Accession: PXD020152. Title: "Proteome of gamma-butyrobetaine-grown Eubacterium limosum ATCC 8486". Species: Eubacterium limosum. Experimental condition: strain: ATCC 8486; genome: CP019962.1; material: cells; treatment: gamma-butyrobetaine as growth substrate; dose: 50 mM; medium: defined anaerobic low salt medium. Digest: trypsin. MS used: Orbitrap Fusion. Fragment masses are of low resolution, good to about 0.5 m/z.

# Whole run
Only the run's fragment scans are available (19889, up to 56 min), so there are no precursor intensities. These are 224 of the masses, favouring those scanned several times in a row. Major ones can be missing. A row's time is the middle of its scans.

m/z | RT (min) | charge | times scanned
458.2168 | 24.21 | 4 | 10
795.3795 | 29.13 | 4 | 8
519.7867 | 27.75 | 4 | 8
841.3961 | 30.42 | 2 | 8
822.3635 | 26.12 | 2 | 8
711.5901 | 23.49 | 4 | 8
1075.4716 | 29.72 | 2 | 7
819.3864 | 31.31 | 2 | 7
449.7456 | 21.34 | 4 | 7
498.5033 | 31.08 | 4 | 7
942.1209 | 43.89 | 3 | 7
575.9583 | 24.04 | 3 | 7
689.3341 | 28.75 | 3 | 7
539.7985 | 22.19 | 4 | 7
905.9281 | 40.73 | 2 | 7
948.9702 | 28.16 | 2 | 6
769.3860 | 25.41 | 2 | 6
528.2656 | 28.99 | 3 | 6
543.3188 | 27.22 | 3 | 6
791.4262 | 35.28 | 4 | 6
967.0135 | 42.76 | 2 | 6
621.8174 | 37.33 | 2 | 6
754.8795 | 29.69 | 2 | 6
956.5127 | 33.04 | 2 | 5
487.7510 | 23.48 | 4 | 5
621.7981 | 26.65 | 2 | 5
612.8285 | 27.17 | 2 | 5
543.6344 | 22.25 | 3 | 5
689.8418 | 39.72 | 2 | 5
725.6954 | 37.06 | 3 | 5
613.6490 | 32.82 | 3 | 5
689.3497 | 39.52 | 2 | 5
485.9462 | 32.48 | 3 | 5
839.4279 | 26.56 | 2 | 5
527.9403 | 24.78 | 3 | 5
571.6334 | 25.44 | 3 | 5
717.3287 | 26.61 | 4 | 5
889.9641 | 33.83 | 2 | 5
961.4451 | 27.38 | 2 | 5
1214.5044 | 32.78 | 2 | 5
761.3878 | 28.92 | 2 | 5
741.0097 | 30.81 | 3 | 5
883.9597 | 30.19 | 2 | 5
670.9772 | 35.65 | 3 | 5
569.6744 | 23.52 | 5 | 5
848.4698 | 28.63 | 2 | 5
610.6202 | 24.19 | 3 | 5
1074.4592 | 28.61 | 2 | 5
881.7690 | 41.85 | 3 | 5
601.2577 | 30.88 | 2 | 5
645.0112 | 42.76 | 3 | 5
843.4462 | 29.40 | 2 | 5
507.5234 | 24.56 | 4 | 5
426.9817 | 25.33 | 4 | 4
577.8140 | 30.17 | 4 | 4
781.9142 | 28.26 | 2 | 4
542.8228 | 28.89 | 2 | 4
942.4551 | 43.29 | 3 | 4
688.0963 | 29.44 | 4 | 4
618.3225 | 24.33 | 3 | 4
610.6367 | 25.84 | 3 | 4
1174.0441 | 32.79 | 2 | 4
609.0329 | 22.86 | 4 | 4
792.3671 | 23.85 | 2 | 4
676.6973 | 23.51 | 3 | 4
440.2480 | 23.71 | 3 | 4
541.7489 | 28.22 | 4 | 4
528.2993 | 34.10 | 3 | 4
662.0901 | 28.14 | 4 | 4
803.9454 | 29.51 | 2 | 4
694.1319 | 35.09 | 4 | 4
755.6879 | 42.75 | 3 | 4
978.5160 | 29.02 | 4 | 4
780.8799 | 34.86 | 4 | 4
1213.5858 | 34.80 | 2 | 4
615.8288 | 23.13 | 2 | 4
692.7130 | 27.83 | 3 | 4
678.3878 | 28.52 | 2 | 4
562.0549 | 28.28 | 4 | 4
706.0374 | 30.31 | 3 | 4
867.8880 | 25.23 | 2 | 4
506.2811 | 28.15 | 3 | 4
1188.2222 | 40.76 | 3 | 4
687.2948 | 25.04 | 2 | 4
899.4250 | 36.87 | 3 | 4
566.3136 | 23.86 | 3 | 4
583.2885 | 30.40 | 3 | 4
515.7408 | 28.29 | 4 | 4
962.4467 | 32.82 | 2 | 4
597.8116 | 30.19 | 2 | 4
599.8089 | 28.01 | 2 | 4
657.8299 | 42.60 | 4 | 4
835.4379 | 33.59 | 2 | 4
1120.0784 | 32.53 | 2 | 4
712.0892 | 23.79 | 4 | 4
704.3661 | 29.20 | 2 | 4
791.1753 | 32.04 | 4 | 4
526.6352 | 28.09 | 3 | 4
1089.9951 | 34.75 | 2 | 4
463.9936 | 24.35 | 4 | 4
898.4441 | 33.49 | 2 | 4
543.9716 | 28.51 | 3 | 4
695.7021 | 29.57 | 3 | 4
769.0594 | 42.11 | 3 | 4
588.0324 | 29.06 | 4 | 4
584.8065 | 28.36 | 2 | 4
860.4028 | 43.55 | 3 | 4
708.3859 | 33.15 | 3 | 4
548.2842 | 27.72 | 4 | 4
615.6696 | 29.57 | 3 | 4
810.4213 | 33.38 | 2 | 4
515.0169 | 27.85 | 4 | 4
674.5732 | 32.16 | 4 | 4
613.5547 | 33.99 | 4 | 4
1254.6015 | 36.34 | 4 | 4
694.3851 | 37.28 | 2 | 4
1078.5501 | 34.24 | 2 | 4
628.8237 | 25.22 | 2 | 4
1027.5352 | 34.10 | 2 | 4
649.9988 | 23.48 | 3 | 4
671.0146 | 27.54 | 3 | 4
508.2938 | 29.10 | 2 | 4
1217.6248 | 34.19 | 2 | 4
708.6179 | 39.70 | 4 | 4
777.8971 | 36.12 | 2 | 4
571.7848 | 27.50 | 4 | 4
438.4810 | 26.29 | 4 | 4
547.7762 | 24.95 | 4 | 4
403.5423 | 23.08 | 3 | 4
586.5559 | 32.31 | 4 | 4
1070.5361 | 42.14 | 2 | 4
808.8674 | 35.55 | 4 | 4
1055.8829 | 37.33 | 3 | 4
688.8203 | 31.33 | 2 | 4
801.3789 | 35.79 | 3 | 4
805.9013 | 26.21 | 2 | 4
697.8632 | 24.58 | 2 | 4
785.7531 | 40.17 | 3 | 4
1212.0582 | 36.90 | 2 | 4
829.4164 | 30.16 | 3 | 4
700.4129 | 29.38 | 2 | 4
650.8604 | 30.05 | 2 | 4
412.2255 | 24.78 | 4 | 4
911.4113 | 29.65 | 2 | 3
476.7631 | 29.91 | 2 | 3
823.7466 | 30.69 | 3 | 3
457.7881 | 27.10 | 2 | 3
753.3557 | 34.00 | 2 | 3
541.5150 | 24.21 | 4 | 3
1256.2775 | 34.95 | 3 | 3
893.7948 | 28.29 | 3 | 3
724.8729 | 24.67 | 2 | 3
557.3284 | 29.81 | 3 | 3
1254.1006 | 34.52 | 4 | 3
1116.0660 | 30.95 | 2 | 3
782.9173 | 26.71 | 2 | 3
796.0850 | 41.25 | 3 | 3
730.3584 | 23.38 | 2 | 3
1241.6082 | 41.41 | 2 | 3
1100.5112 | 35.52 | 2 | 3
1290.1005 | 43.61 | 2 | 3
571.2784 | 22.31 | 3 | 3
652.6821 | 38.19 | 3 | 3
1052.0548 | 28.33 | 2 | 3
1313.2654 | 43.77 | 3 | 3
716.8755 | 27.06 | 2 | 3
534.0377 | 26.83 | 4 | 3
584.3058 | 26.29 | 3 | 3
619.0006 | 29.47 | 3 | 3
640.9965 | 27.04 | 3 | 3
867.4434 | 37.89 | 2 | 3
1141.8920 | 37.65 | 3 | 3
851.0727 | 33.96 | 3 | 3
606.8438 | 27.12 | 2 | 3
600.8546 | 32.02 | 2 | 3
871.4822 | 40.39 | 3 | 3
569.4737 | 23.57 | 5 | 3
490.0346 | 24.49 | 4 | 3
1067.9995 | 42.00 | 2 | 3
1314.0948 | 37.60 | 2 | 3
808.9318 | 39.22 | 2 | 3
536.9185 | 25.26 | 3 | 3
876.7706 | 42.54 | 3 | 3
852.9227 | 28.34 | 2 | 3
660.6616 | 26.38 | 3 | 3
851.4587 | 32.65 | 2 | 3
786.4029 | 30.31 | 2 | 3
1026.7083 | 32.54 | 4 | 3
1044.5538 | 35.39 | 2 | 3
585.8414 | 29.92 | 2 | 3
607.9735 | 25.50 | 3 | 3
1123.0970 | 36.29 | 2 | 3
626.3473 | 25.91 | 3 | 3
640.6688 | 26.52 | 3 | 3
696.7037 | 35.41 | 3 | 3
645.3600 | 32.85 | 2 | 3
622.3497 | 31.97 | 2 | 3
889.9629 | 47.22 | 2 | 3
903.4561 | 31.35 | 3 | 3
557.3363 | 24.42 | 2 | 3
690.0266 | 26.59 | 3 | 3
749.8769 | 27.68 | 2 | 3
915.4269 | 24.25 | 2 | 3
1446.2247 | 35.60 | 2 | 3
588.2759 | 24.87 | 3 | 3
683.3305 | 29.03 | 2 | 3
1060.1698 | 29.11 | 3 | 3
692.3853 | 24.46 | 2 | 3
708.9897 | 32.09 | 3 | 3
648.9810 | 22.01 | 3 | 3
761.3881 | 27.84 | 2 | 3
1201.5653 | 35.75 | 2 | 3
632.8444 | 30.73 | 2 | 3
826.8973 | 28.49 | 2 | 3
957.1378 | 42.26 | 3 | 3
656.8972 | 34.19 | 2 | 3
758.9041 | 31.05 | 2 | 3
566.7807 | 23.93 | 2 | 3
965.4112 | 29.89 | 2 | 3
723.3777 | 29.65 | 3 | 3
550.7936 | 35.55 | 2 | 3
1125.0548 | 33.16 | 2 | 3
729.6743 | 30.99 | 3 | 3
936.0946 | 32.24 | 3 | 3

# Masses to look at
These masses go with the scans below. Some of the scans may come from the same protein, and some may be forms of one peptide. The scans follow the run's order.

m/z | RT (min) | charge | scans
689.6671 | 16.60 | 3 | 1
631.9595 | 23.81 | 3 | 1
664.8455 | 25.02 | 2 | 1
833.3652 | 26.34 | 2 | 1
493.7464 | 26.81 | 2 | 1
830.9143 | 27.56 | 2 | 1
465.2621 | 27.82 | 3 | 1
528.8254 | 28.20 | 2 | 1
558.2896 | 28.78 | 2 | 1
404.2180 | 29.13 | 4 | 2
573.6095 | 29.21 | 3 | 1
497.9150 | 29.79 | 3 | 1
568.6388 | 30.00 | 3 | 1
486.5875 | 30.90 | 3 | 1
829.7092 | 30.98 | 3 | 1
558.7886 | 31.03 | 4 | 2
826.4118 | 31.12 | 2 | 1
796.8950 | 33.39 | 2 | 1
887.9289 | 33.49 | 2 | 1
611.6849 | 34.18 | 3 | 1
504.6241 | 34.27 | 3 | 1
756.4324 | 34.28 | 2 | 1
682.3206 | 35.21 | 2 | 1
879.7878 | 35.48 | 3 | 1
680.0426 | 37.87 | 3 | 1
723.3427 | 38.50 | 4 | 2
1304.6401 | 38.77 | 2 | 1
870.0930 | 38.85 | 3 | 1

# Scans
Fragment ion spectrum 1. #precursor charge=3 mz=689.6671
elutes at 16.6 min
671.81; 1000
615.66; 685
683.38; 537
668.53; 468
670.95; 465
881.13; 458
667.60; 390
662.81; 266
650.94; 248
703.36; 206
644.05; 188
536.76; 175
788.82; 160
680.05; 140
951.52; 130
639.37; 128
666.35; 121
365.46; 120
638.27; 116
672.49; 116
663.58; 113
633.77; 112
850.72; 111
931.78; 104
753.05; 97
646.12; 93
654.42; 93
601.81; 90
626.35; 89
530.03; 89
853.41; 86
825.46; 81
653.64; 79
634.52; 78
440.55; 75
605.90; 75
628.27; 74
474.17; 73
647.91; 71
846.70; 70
Peak labels: no assignments
Best match: unknown

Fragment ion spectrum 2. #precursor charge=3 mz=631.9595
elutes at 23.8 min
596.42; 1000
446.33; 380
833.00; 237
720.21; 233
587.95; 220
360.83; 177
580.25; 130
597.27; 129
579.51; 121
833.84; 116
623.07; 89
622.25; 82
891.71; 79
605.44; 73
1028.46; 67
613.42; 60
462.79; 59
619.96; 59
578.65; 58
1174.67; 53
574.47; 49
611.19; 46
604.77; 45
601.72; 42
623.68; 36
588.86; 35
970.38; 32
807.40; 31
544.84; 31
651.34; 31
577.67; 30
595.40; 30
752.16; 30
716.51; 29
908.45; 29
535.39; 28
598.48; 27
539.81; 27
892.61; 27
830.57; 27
Peak labels: 360.83 (y6++), 446.33 (y11+++), 462.79 (b8++), 587.95 (b10++), 623.07 (y5), 716.51 (b12++), 720.21 (y6), 807.40 (y7), 833.00 (y14++), 970.38 (y8), 1174.67 (b10)
Best match: TKDITHLDYSPC[+57.0215]AC[+57.0215]GR
Probability: 90%
Alternative assignments: none close
Source protein: Phenylacetate-coenzyme A ligase (B2M23_18575, A0AAC9QWK8)

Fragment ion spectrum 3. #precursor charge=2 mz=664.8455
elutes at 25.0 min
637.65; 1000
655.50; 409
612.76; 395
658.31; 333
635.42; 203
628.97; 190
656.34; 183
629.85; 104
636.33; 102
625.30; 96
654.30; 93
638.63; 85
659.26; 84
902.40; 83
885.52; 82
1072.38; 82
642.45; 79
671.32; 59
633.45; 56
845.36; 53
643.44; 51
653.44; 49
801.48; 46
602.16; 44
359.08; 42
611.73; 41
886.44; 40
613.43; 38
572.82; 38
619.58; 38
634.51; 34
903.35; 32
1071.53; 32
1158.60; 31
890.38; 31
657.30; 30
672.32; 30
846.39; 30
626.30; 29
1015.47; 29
Peak labels: 653.44 (b7-H2O), 654.30 (b7-NH3), 655.50 (precursor-H2O++), 658.31 (y6), 659.26 (y6 iso1), 671.32 (b7), 672.32 (b7 iso1), 885.52 (y8), 886.44 (y8 iso1), 1158.60 (y11)
Best match: AVDSANIPESVAR
Probability: 90%
Alternative assignments: none close
Source protein: GTP pyrophosphokinase (B2M23_10595, A0AAC9QUN6)

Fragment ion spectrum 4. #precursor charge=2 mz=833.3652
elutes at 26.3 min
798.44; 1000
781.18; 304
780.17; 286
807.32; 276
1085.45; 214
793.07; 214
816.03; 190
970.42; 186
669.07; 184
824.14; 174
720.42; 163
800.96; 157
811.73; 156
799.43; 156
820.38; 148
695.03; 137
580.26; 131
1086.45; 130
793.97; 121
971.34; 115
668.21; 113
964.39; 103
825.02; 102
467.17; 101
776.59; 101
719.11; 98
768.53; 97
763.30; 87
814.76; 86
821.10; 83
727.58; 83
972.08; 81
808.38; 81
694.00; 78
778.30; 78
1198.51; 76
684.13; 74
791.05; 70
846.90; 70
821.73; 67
Peak labels: 467.17 (b4), 580.26 (b5), 668.21 (y11++), 720.42 (y6), 807.32 (y7), 808.38 (y7 iso1), 824.14 (precursor-H2O++), 970.42 (y8), 971.34 (y8 iso1), 1085.45 (y9), 1086.45 (y9 iso1), 1198.51 (y10)
Best match: DITHLDYSPC[+57.0215]AC[+57.0215]GR picked at isotope +1
Probability: 99%
Alternative assignments: none close
Source protein: Phenylacetate-coenzyme A ligase (B2M23_18575, A0AAC9QWK8)

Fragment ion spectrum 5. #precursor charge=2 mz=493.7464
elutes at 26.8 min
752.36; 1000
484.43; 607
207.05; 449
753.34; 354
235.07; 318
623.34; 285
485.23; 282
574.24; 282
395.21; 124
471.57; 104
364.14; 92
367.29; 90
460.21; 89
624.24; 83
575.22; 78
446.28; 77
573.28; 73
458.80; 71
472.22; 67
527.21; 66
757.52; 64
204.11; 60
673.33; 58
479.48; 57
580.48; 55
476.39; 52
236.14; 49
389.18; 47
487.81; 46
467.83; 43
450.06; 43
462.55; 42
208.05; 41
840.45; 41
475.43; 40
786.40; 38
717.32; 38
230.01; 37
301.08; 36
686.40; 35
Peak labels: 207.05 (a2), 235.07 (b2), 364.14 (b3), 389.18 (y3), 460.21 (y4), 484.43 (precursor-H2O++), 527.21 (b4), 623.34 (y5), 624.24 (y5 iso1), 752.36 (y6), 753.34 (y6 iso1), 840.45 (b7)
Best match: SFEYALEK
Probability: 99%
Alternative assignments: none close
Source protein: HAD hydrolase-like protein (PTZ04_14340, A0ABT5UR48)

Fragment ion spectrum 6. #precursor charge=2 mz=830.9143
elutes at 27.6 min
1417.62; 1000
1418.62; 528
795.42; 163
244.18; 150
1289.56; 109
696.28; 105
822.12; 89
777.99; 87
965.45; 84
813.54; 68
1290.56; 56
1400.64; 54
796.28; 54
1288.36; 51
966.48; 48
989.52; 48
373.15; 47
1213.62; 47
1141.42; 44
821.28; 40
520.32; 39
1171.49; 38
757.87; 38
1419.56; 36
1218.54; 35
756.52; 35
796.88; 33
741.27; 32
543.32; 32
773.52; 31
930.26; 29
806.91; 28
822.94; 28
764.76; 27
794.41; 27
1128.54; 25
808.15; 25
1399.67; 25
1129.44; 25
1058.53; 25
Peak labels: 244.18 (y2), 373.15 (b4-H2O), 757.87 (b14++), 822.12 (precursor-H2O++), 930.26 (y8), 989.52 (b9), 1058.53 (y9), 1171.49 (y10), 1218.54 (b11), 1289.56 (b12), 1290.56 (b12 iso1), 1399.67 (b13-H2O), 1400.64 (b13-NH3), 1417.62 (b13), 1418.62 (b13 iso1)
Best match: GLGYVLKEEDNAQPQ
Probability: 99%
Alternative assignments: none close
Source protein: Stage 0 sporulation protein A homolog (B2M23_12395, A0AAC9QVC9)

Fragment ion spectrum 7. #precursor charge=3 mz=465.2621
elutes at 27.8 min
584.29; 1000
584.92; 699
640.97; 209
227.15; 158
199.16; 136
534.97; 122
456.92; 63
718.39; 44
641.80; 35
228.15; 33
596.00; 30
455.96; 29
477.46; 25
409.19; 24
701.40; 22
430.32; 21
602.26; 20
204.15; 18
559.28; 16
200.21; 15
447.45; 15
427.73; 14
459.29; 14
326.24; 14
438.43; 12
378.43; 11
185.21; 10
Peak labels: 199.16 (a2), 227.15 (b2), 477.46 (y9++), 534.97 (y10++), 584.29 (y11++), 596.00 (b11++), 640.97 (y12++)
Best match: ILVDVVHDGIEGK
Probability: 99%
Alternative assignments: none close
Source protein: Stage 0 sporulation protein A homolog (B2M23_12395, A0AAC9QVC9)

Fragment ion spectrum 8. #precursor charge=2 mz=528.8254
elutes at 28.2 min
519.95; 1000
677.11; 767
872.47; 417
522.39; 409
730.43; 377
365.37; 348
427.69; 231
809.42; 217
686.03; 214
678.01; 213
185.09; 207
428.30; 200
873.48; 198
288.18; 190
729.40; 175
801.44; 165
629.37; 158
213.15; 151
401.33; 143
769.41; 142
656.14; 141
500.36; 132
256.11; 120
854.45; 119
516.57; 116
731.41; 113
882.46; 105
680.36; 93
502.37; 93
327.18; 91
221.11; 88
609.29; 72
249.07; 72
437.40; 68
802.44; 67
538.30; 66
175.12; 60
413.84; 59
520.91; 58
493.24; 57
Peak labels: 175.12 (y1), 185.09 (b2), 256.11 (b3), 288.18 (y2), 327.18 (b4), 401.33 (y3 or y7++), 428.30 (b5), 493.24 (y9++), 500.36 (y4), 519.95 (precursor-H2O++), 629.37 (y5), 730.43 (y6), 731.41 (y6 iso1), 769.41 (b8), 801.44 (y7), 802.44 (y7 iso1), 854.45 (y8-H2O), 872.47 (y8), 873.48 (y8 iso1), 882.46 (b9)
Best match: ALAATEVIIR
Probability: 99%
Alternative assignments: none close
Source protein: Alcohol dehydrogenase (B2M23_15170, A0AAC9QWA4)

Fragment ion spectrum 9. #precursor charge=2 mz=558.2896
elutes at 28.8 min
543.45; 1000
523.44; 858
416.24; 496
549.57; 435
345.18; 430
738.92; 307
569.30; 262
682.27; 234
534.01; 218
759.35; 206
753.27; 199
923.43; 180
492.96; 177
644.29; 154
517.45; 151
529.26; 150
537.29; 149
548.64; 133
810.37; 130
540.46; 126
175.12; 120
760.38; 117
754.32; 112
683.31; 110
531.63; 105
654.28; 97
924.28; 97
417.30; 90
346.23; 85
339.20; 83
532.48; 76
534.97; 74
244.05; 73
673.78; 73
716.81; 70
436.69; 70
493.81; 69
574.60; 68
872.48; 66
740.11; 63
Peak labels: 175.12 (y1), 244.05 (b2), 339.20 (b3-H2O), 345.18 (y3), 416.24 (y4), 417.30 (y4 iso1), 436.69 (y8++), 529.26 (y5), 549.57 (precursor-H2O++), 644.29 (y6), 682.27 (b6-H2O), 683.31 (b6-H2O iso1), 753.27 (b7-H2O), 759.35 (y7), 760.38 (y7 iso1), 810.37 (b8-H2O), 872.48 (y8), 923.43 (b9-H2O), 924.28 (b9-H2O iso1)
Best match: ENLDDIAGIR
Probability: 99%
Alternative assignments: none close
Source protein: GTP pyrophosphokinase (B2M23_10595, A0AAC9QUN6)

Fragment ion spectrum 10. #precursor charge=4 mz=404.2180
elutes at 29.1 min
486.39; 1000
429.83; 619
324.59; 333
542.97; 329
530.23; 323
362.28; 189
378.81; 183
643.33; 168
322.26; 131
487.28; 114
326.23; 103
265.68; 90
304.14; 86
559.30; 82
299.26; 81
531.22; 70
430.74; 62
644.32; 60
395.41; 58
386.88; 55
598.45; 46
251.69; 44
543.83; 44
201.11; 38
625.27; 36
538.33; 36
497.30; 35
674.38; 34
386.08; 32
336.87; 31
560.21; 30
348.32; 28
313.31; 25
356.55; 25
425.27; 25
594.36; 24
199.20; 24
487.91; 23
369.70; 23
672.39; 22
Peak labels: 265.68 (b4++), 304.14 (b2), 322.26 (b5++), 324.59 (y8+++), 362.28 (y9+++), 378.81 (b6++), 429.83 (y7++), 486.39 (y8++), 530.23 (b4), 531.22 (b4 iso1), 542.97 (y9++), 625.27 (b5-H2O), 643.33 (b5), 644.32 (b5 iso1)
Best match: RFPEIISLC[+57.0215]DVHK
Probability: 99%
Alternative assignments: none close
Source protein: Alcohol dehydrogenase (B2M23_15170, A0AAC9QWA4)

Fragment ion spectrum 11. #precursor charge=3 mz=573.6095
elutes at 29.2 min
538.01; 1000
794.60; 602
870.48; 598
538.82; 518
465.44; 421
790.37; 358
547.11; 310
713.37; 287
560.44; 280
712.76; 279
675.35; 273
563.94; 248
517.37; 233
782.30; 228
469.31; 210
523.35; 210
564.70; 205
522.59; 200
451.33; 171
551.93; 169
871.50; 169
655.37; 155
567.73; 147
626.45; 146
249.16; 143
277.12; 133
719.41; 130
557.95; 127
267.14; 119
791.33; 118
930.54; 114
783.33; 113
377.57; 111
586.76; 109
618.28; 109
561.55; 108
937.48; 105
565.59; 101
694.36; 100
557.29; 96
Peak labels: 267.14 (a2), 277.12 (b2-H2O), 465.44 (b7++), 469.31 (y9++), 522.59 (b8++), 547.11 (y5), 567.73 (precursor-H2O+++), 586.76 (b10++), 618.28 (y6), 675.35 (y7), 712.76 (y13++), 782.30 (b6), 783.33 (b6 iso1), 790.37 (y8), 791.33 (y8 iso1), 794.60 (y14++), 937.48 (y9)
Best match: MYKDPFFDGAAETVK
Probability: 99%
Alternative assignments: none close
Source protein: HAD hydrolase-like protein (PTZ04_14340, A0ABT5UR48)

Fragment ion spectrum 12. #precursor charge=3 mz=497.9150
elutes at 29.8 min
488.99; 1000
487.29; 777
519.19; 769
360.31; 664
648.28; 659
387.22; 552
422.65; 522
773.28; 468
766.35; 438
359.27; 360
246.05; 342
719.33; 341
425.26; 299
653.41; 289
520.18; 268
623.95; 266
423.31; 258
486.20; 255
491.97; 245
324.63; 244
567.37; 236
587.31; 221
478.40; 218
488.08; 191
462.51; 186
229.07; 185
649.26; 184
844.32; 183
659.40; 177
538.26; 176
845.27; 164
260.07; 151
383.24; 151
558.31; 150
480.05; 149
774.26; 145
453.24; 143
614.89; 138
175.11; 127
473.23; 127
Peak labels: 175.11 (y1), 229.07 (y2-NH3), 246.05 (y2), 260.07 (y4++), 324.63 (y5++), 359.27 (y3), 360.31 (y6++), 387.22 (b6++), 422.65 (b7++), 453.24 (y7++), 478.40 (b8-H2O++), 486.20 (b4), 487.29 (b8++), 491.97 (precursor-H2O+++), 519.19 (y4), 520.18 (y4 iso1), 558.31 (b9-H2O++), 567.37 (b9++), 587.31 (b5), 614.89 (b10-H2O++), 623.95 (b10++), 648.28 (y5), 649.26 (y5 iso1), 659.40 (b11++), 719.33 (y6), 773.28 (b6), 774.26 (b6 iso1), 844.32 (b7)
Best match: KDLETWAEC[+57.0215]IAR
Probability: 99%
Alternative assignments: none close
Source protein: Phenylacetate-coenzyme A ligase (B2M23_18575, A0AAC9QWK8)

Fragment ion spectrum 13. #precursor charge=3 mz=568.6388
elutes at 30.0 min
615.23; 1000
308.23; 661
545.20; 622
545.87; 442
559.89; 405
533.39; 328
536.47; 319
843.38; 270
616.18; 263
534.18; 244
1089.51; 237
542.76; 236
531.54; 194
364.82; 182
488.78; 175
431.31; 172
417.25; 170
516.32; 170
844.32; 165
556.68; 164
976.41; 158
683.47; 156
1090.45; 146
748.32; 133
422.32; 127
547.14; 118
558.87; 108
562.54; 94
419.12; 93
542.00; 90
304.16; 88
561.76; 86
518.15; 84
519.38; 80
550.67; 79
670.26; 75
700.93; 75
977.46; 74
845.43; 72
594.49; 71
Peak labels: 304.16 (y2), 308.23 (y5++), 364.82 (y6++), 419.12 (y3), 422.32 (y7++ or b8-H2O++), 431.31 (b8++), 488.78 (b9++), 518.15 (y4), 533.39 (b5), 536.47 (b10-H2O++), 545.20 (b10++), 562.54 (precursor-H2O+++), 615.23 (y5), 616.18 (y5 iso1), 700.93 (b13++), 748.32 (b7), 843.38 (y7), 844.32 (y7 iso1), 976.41 (b9), 977.46 (b9 iso1), 1089.51 (b10), 1090.45 (b10 iso1)
Best match: KSFIGNTLDLPVDER
Probability: 99%
Alternative assignments: none close
Source protein: Dihydropteroate synthase (B2M23_09825, A0AAC9W3E6)

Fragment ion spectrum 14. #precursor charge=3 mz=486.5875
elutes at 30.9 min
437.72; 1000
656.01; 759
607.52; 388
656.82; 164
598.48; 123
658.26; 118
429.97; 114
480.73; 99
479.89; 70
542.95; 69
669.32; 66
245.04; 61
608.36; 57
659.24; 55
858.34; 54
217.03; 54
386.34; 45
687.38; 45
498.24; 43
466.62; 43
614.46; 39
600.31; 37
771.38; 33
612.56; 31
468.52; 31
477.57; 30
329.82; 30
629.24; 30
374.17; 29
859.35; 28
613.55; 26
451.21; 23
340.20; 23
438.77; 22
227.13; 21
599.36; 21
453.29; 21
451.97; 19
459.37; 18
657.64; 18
Compared with scan 10, this peptide measures about 156.10 Da lighter. Shared peaks include that scan's y7++ and y9++. Moved by the same mass: that scan's b4 to 374.17 (b3 here).
Peak labels: 217.03 (a2), 227.13 (b2-H2O), 245.04 (b2), 374.17 (b3), 386.34 (y6++), 429.97 (y7++), 437.72 (y11+++), 498.24 (y4), 542.95 (y9++), 598.48 (y10-H2O++), 600.31 (b5), 607.52 (y10++), 656.01 (y11++), 658.26 (y5), 659.24 (y5 iso1), 669.32 (b6-H2O), 687.38 (b6), 771.38 (y6), 858.34 (y7), 859.35 (y7 iso1)
Best match: FPEIISLC[+57.0215]DVHK
Probability: 99%
Alternative assignments: none close
Source protein: Alcohol dehydrogenase (B2M23_15170, A0AAC9QWA4)

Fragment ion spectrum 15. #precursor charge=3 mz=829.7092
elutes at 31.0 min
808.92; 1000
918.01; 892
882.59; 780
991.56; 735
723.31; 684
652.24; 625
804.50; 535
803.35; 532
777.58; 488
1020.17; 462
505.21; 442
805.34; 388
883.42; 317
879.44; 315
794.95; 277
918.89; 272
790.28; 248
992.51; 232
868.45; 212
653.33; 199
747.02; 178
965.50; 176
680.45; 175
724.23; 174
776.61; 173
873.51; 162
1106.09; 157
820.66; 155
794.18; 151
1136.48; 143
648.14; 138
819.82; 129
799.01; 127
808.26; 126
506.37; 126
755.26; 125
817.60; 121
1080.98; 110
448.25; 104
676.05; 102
Peak labels: no assignments
Best match: not identified

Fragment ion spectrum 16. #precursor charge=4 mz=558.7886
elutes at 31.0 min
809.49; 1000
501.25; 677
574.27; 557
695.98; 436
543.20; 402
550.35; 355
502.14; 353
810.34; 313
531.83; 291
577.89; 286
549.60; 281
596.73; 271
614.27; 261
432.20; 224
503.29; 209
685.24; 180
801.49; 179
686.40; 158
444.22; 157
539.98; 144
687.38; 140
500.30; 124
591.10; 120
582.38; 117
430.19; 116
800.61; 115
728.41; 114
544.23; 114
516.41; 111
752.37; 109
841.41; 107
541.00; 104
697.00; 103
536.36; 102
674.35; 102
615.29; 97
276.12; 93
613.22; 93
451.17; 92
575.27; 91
Peak labels: no assignments
Best match: no peptide assigned

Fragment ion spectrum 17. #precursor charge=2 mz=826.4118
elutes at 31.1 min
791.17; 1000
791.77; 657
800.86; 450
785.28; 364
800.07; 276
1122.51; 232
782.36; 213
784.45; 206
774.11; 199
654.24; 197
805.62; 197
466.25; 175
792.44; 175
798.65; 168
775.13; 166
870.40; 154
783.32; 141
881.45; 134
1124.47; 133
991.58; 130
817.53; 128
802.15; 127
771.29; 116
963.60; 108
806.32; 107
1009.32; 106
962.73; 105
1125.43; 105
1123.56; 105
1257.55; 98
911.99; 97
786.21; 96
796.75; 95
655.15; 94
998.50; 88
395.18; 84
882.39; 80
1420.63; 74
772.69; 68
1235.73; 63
Peak labels: 395.18 (y3), 466.25 (y4), 654.24 (y6), 655.15 (y6 iso1), 771.29 (b8), 782.36 (y7), 817.53 (precursor-H2O++), 870.40 (b9), 881.45 (y8), 882.39 (y8 iso1), 998.50 (b10), 1009.32 (y10), 1124.47 (y11), 1125.43 (y11 iso1), 1257.55 (b13), 1420.63 (b14)
Best match: IVDSLDGAVQGMAYGR
Probability: 99%
Alternative assignments: none close
Source protein: Phosphatidylethanolamine-binding protein (B2M23_01995, A0AAC9QRS5)

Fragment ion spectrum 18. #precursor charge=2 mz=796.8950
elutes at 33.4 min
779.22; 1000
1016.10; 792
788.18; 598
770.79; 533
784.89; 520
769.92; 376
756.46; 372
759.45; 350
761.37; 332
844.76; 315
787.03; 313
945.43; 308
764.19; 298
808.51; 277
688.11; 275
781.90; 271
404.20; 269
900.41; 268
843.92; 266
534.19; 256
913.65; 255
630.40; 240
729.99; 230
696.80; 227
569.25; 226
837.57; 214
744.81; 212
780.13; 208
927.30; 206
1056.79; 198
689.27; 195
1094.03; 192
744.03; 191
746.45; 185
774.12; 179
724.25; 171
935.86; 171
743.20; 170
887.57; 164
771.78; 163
Peak labels: 404.20 (y3), 630.40 (y5), 696.80 (y11++), 759.45 (y6), 788.18 (precursor-H2O++), 887.57 (y7), 945.43 (b8-H2O)
Best match: EAYDNLQELLQEK
Probability: 90%
Alternative assignments: none close
Source protein: Circadian input-output histidine kinase CikA (B2M23_07905, A0AAC9QTP9)

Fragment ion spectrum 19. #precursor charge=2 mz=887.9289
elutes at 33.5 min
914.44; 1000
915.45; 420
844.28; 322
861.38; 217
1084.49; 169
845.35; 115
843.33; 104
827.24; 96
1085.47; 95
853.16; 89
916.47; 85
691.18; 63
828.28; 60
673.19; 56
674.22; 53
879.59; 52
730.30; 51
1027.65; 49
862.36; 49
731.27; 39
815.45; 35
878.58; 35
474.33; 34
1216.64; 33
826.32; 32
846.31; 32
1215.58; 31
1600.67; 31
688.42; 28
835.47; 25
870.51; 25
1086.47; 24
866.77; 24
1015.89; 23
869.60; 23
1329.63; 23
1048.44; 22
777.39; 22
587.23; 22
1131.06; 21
Peak labels: 474.33 (y4), 587.23 (y5), 673.19 (b6-H2O), 688.42 (y6), 691.18 (b6), 730.30 (b7-H2O), 843.33 (b8-H2O), 844.28 (b8-NH3), 845.35 (b8-NH3 iso1), 861.38 (b8), 862.36 (b8 iso1), 914.44 (y8), 915.45 (y8 iso1), 1027.65 (y9), 1084.49 (y10), 1085.47 (y10 iso1), 1215.58 (y11), 1329.63 (y12), 1600.67 (b15)
Best match: EMNANMGIPETIDALR
Probability: 99%
Alternative assignments: none close
Source protein: Alcohol dehydrogenase (B2M23_15170, A0AAC9QWA4)

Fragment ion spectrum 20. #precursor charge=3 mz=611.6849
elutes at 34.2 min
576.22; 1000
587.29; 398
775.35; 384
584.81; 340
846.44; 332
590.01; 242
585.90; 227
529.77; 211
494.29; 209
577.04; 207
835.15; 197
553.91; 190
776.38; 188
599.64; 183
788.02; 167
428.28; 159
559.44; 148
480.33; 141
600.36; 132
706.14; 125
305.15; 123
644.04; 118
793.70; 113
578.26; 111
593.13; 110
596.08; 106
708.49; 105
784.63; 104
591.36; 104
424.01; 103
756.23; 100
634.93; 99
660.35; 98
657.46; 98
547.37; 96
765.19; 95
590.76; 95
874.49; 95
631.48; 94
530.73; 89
Peak labels: 305.15 (y3), 424.01 (y8++), 428.28 (b4), 480.33 (y9++), 494.29 (b9++), 529.77 (b10++), 547.37 (y5), 553.91 (y10++), 587.29 (b11++), 634.93 (b12-H2O++), 644.04 (b12++ or y12-H2O++), 660.35 (y6), 708.49 (b13++), 765.19 (b14++), 775.35 (y7), 776.38 (y7 iso1), 793.70 (b15++), 846.44 (y8), 874.49 (b8)
Best match: KVSITPTFLADIELGTK
Probability: 99%
Alternative assignments: none close
Source protein: a variant or close relative of Helix-turn-helix transcriptional regulator (PTZ04_19695, A0ABT5UU40)

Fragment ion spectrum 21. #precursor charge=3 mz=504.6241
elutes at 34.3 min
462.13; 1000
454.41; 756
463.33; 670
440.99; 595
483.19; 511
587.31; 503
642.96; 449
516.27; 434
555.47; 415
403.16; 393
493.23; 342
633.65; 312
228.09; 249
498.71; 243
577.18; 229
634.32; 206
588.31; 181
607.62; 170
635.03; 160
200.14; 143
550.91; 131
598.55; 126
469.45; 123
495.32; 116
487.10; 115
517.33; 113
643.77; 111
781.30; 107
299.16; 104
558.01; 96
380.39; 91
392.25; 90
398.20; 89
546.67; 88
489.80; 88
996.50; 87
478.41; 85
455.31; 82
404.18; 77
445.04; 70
Peak labels: 200.14 (a2), 228.09 (b2), 299.16 (b3), 380.39 (y7++), 398.20 (b4), 403.16 (y3), 404.18 (y3 iso1), 445.04 (y8++), 454.41 (b9-H2O++), 489.80 (b10-H2O++), 493.23 (b5-H2O), 516.27 (y4), 517.33 (y4 iso1), 555.47 (b11++), 558.01 (y10++), 587.31 (y5), 588.31 (y5 iso1), 598.55 (y11-H2O++), 607.62 (y11++), 642.96 (y12++), 996.50 (b10)
Best match: NLAVIIETAAINNR
Probability: 99%
Alternative assignments: none close
Source protein: HPr kinase/phosphorylase (hprK, A0ABT5UKL7)

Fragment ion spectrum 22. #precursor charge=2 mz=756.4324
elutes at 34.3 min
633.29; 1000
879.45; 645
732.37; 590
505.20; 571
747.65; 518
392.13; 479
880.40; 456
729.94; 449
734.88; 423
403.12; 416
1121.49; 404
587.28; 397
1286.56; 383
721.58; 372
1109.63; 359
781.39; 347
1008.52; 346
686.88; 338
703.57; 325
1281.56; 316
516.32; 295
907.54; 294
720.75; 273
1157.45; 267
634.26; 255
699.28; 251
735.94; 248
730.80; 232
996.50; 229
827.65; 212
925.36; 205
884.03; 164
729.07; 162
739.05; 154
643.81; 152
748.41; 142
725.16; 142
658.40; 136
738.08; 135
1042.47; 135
The same neutral mass as scan 21, in a different charge state and at about the same time. The peaks in common include scan 21's b10, y3, y4 and y5.
Peak labels: 403.12 (y3), 516.32 (y4), 587.28 (y5), 658.40 (y6), 699.28 (y13++), 747.65 (precursor-H2O++), 907.54 (b9-H2O), 925.36 (b9), 996.50 (b10), 1109.63 (b11)
Best match: NLAVIIETAAINNR
Probability: 90%
Alternative assignments: none close
Source protein: HPr kinase/phosphorylase (hprK, A0ABT5UKL7)

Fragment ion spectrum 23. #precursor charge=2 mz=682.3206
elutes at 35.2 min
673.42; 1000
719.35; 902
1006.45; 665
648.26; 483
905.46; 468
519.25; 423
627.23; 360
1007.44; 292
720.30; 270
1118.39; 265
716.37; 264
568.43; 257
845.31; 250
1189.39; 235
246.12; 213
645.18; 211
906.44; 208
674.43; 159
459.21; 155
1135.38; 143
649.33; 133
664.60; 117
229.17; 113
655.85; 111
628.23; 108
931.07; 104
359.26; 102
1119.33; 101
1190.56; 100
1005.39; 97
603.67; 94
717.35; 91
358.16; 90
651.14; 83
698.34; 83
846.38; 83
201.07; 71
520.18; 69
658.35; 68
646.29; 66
Relative to scan 12, this peptide measures about 128.10 Da lighter. Shared peaks include that scan's y2, y3, y4, y5 and y6. Shifted by that mass: scan 12's b4 to 358.16 (b3 here), b5 to 459.21 (b4 here), b6 to 645.18 (b5 here), b7 to 716.37 (b6 here).
Peak labels: 201.07 (a2), 229.17 (b2), 246.12 (y2), 358.16 (b3), 359.26 (y3), 459.21 (b4), 519.25 (y4), 520.18 (y4 iso1), 568.43 (y9++), 627.23 (b5-H2O), 628.23 (b5-H2O iso1), 645.18 (b5), 646.29 (b5 iso1), 648.26 (y5), 649.33 (y5 iso1), 673.42 (precursor-H2O++), 698.34 (b6-H2O), 716.37 (b6), 717.35 (b6 iso1), 719.35 (y6), 720.30 (y6 iso1), 845.31 (b7), 846.38 (b7 iso1), 905.46 (y7), 906.44 (y7 iso1), 1005.39 (b8), 1006.45 (y8), 1007.44 (y8 iso1), 1118.39 (b9), 1119.33 (b9 iso1), 1135.38 (y9), 1189.39 (b10), 1190.56 (b10 iso1)
Best match: DLETWAEC[+57.0215]IAR
Probability: 99%
Alternative assignments: none close
Source protein: Phenylacetate-coenzyme A ligase (B2M23_18575, A0AAC9QWK8)

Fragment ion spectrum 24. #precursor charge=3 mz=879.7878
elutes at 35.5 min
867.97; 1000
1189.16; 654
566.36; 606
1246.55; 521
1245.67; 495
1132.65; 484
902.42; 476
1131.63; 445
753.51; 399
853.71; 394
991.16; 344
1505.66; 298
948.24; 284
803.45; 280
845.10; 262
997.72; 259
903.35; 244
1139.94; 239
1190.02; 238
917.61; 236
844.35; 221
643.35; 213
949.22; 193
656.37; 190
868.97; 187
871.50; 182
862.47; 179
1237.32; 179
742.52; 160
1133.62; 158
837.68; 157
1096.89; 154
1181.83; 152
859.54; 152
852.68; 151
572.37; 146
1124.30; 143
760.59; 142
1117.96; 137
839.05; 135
Peak labels: 566.36 (y10++), 572.37 (y5), 643.35 (y6), 656.37 (b6), 742.52 (y7), 753.51 (b14++), 803.45 (b7), 867.97 (y16++), 871.50 (y8), 902.42 (b8), 903.35 (b8 iso1), 917.61 (y17++), 948.24 (b17++), 991.16 (y18++), 997.72 (b18++), 1096.89 (b20++), 1131.63 (y10), 1132.65 (b21++), 1189.16 (b22++), 1245.67 (b23++), 1246.55 (y11), 1505.66 (b14)
Best match: KVEAEVFVGNDTTDPYEVAQALIK picked at isotope +1
Probability: 99%
Alternative assignments: none close
Source protein: GTP pyrophosphokinase (B2M23_10595, A0AAC9QUN6)

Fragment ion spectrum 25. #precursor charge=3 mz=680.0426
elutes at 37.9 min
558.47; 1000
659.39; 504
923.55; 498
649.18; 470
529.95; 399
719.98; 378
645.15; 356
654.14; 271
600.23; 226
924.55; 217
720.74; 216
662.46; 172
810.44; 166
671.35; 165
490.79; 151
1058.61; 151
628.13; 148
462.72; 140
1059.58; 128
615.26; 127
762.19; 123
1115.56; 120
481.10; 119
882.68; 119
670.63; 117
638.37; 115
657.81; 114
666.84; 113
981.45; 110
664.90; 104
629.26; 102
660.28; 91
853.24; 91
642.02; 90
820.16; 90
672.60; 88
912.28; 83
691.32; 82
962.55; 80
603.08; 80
Peak labels: 490.79 (b9++), 529.95 (y9++), 558.47 (y10++), 600.23 (b5), 671.35 (y12++), 719.98 (y13++), 810.44 (b7), 923.55 (b8), 924.55 (b8 iso1), 962.55 (b9-H2O), 1058.61 (y9), 1059.58 (y9 iso1), 1115.56 (y10)
Best match: IEDIEPLIGPPIEQVFTK
Probability: 90%
Alternative assignments: none close
Source protein: HAD hydrolase-like protein (PTZ04_14340, A0ABT5UR48)

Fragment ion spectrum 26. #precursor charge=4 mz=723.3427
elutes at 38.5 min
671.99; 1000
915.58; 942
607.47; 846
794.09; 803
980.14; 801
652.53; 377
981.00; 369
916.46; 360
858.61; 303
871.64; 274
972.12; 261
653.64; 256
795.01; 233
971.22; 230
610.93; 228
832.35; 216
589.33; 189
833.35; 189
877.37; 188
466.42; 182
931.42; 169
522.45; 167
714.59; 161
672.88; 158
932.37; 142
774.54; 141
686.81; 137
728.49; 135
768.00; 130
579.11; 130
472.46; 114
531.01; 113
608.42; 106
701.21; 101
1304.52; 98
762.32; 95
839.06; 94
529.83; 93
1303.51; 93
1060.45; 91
Peak labels: 466.42 (b8++), 522.45 (y9++), 529.83 (y14+++), 589.33 (b5), 607.47 (y11++), 610.93 (y16+++), 652.53 (b11++), 671.99 (y12++), 686.81 (y18+++), 701.21 (b6-NH3), 728.49 (y13++), 768.00 (y20+++), 774.54 (b13++), 794.09 (y14++), 832.35 (b7), 839.06 (b14++ or y22+++), 858.61 (y15++), 877.37 (y23+++), 915.58 (y16++), 931.42 (b8), 980.14 (y17++), 1060.45 (b9), 1303.51 (b11)
Best match: FINDVENVENEMLEGIVDAHPDYVK picked at isotope +1
Probability: 90%
Alternative assignments: none close
Source protein: phosphoenolpyruvate--glycerone phosphotransferase (dhaK, A0AAC9W3S7)

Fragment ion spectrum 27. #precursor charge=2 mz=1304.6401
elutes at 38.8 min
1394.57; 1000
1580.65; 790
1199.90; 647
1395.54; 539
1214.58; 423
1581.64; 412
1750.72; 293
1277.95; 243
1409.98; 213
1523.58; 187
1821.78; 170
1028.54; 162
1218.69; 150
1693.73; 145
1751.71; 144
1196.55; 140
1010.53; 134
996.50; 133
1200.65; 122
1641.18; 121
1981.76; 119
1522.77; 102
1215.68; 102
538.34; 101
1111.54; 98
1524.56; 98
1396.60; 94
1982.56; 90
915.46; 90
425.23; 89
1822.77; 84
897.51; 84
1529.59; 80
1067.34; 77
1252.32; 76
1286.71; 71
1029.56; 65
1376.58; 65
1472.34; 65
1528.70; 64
Peak labels: 425.23 (y3 or b4-H2O), 538.34 (y4), 897.51 (b9-H2O), 915.46 (b9), 996.50 (y8), 1010.53 (b10-H2O), 1028.54 (b10), 1029.56 (b10 iso1), 1067.34 (b11-H2O), 1111.54 (y9), 1196.55 (b12-H2O), 1214.58 (b12), 1215.68 (b12 iso1), 1376.58 (y11-H2O), 1394.57 (y11), 1395.54 (y11 iso1), 1523.58 (y12), 1524.56 (y12 iso1), 1580.65 (y13), 1581.64 (y13 iso1), 1693.73 (y14), 1750.72 (y15), 1751.71 (y15 iso1), 1821.78 (y16), 1822.77 (y16 iso1), 1981.76 (y17), 1982.56 (y17 iso1)
Best match: LSELALC[+57.0215]AGLGEPWDSEEILSYR
Probability: 99%
Alternative assignments: none close
Source protein: Alcohol dehydrogenase (B2M23_15170, A0AAC9QWA4)

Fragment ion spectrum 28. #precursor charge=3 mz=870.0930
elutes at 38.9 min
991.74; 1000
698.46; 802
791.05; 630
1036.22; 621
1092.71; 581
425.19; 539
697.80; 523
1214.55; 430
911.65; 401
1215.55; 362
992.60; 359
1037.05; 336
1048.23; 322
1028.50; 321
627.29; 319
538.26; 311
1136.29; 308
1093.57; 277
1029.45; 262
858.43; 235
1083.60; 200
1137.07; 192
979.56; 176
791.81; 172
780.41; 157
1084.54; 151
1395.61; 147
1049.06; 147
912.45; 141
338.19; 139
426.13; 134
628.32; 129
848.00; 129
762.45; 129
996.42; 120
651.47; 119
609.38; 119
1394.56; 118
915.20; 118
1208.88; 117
The same neutral mass as scan 27, in a different charge state and at about the same time. The peaks in common include that scan's b10, b12, y4, y8 and y11.
Peak labels: 338.19 (y2), 425.19 (y3), 426.13 (y3 iso1), 538.26 (y4), 609.38 (b6-H2O), 627.29 (b6), 628.32 (b6 iso1), 651.47 (y5), 697.80 (y11++), 762.45 (y12++), 780.41 (y6), 791.05 (y13++), 858.43 (b8), 911.65 (y16++), 915.20 (b17++), 979.56 (b18++), 991.74 (y17++), 996.42 (y8), 1028.50 (b10), 1029.45 (b10 iso1), 1036.22 (b19++), 1048.23 (y18++), 1083.60 (y19++ or b20-H2O++), 1092.71 (b20++), 1136.29 (b21++), 1214.55 (b12), 1215.55 (b12 iso1), 1394.56 (y11)
Best match: LSELALC[+57.0215]AGLGEPWDSEEILSYR
Probability: 99%
Alternative assignments: none close
Source protein: Alcohol dehydrogenase (B2M23_15170, A0AAC9QWA4)

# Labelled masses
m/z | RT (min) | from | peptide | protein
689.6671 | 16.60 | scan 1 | unassigned | -
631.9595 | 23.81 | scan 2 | TKDITHLDYSPC[+57.0215]AC[+57.0215]GR | Phenylacetate-coenzyme A ligase (A0AAC9QWK8)
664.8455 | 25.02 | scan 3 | AVDSANIPESVAR | GTP pyrophosphokinase (A0AAC9QUN6)
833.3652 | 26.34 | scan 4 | DITHLDYSPC[+57.0215]AC[+57.0215]GR picked at isotope +1 | Phenylacetate-coenzyme A ligase (A0AAC9QWK8)
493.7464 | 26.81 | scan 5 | SFEYALEK | HAD hydrolase-like protein (A0ABT5UR48)
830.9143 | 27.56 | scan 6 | GLGYVLKEEDNAQPQ | Stage 0 sporulation protein A homolog (A0AAC9QVC9)
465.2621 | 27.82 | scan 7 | ILVDVVHDGIEGK | Stage 0 sporulation protein A homolog (A0AAC9QVC9)
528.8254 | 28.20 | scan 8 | ALAATEVIIR | Alcohol dehydrogenase (A0AAC9QWA4)
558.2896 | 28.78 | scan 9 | ENLDDIAGIR | GTP pyrophosphokinase (A0AAC9QUN6)
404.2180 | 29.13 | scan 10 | RFPEIISLC[+57.0215]DVHK | Alcohol dehydrogenase (A0AAC9QWA4)
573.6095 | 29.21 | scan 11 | MYKDPFFDGAAETVK | HAD hydrolase-like protein (A0ABT5UR48)
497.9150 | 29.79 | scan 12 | KDLETWAEC[+57.0215]IAR | Phenylacetate-coenzyme A ligase (A0AAC9QWK8)
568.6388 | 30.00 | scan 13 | KSFIGNTLDLPVDER | Dihydropteroate synthase (A0AAC9W3E6)
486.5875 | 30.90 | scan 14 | FPEIISLC[+57.0215]DVHK | Alcohol dehydrogenase (A0AAC9QWA4)
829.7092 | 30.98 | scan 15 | unassigned | -
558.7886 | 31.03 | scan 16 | unassigned | -
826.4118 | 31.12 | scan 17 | IVDSLDGAVQGMAYGR | Phosphatidylethanolamine-binding protein (A0AAC9QRS5)
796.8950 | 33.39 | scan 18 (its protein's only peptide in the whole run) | EAYDNLQELLQEK | Circadian input-output histidine kinase CikA (A0AAC9QTP9) (rests on one peptide)
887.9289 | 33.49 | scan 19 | EMNANMGIPETIDALR | Alcohol dehydrogenase (A0AAC9QWA4)
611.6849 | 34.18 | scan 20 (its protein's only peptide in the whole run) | KVSITPTFLADIELGTK | a variant or close relative of Helix-turn-helix transcriptional regulator (A0ABT5UU40) (rests on one peptide)
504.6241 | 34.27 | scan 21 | NLAVIIETAAINNR | hprK
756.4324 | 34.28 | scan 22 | NLAVIIETAAINNR | hprK
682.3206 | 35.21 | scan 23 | DLETWAEC[+57.0215]IAR | Phenylacetate-coenzyme A ligase (A0AAC9QWK8)
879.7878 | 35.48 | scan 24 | KVEAEVFVGNDTTDPYEVAQALIK picked at isotope +1 | GTP pyrophosphokinase (A0AAC9QUN6)
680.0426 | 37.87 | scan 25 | IEDIEPLIGPPIEQVFTK | HAD hydrolase-like protein (A0ABT5UR48)
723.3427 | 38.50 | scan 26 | FINDVENVENEMLEGIVDAHPDYVK picked at isotope +1 | dhaK
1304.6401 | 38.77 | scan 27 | LSELALC[+57.0215]AGLGEPWDSEEILSYR | Alcohol dehydrogenase (A0AAC9QWA4)
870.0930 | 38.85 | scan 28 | LSELALC[+57.0215]AGLGEPWDSEEILSYR | Alcohol dehydrogenase (A0AAC9QWA4)

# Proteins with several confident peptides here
- Scans 2, 4, 12 and 23: 4 peptides of Phenylacetate-coenzyme A ligase (B2M23_18575, A0AAC9QWK8). These scans cover residues 104-115 and 299-314 of its 433 residues.
- Scans 3, 9 and 24: 3 peptides of GTP pyrophosphokinase (B2M23_10595, A0AAC9QUN6). These scans cover residues 18-41, 108-117 and 201-213 of its 238 residues.
- Scans 5, 11 and 25: 3 peptides of HAD hydrolase-like protein (PTZ04_14340, A0ABT5UR48). These scans cover residues 24-31, 39-56 and 82-96 of its 220 residues.
- Scans 6 and 7: 2 peptides of Stage 0 sporulation protein A homolog (B2M23_12395, A0AAC9QVC9). These scans cover residues 25-37 and 214-228 of its 228 residues.
- Scans 8, 10, 14, 19, 27 and 28: 5 peptides of Alcohol dehydrogenase (B2M23_15170, A0AAC9QWA4). These scans cover residues 38-50, 233-242, 317-339 and 346-361 of its 405 residues.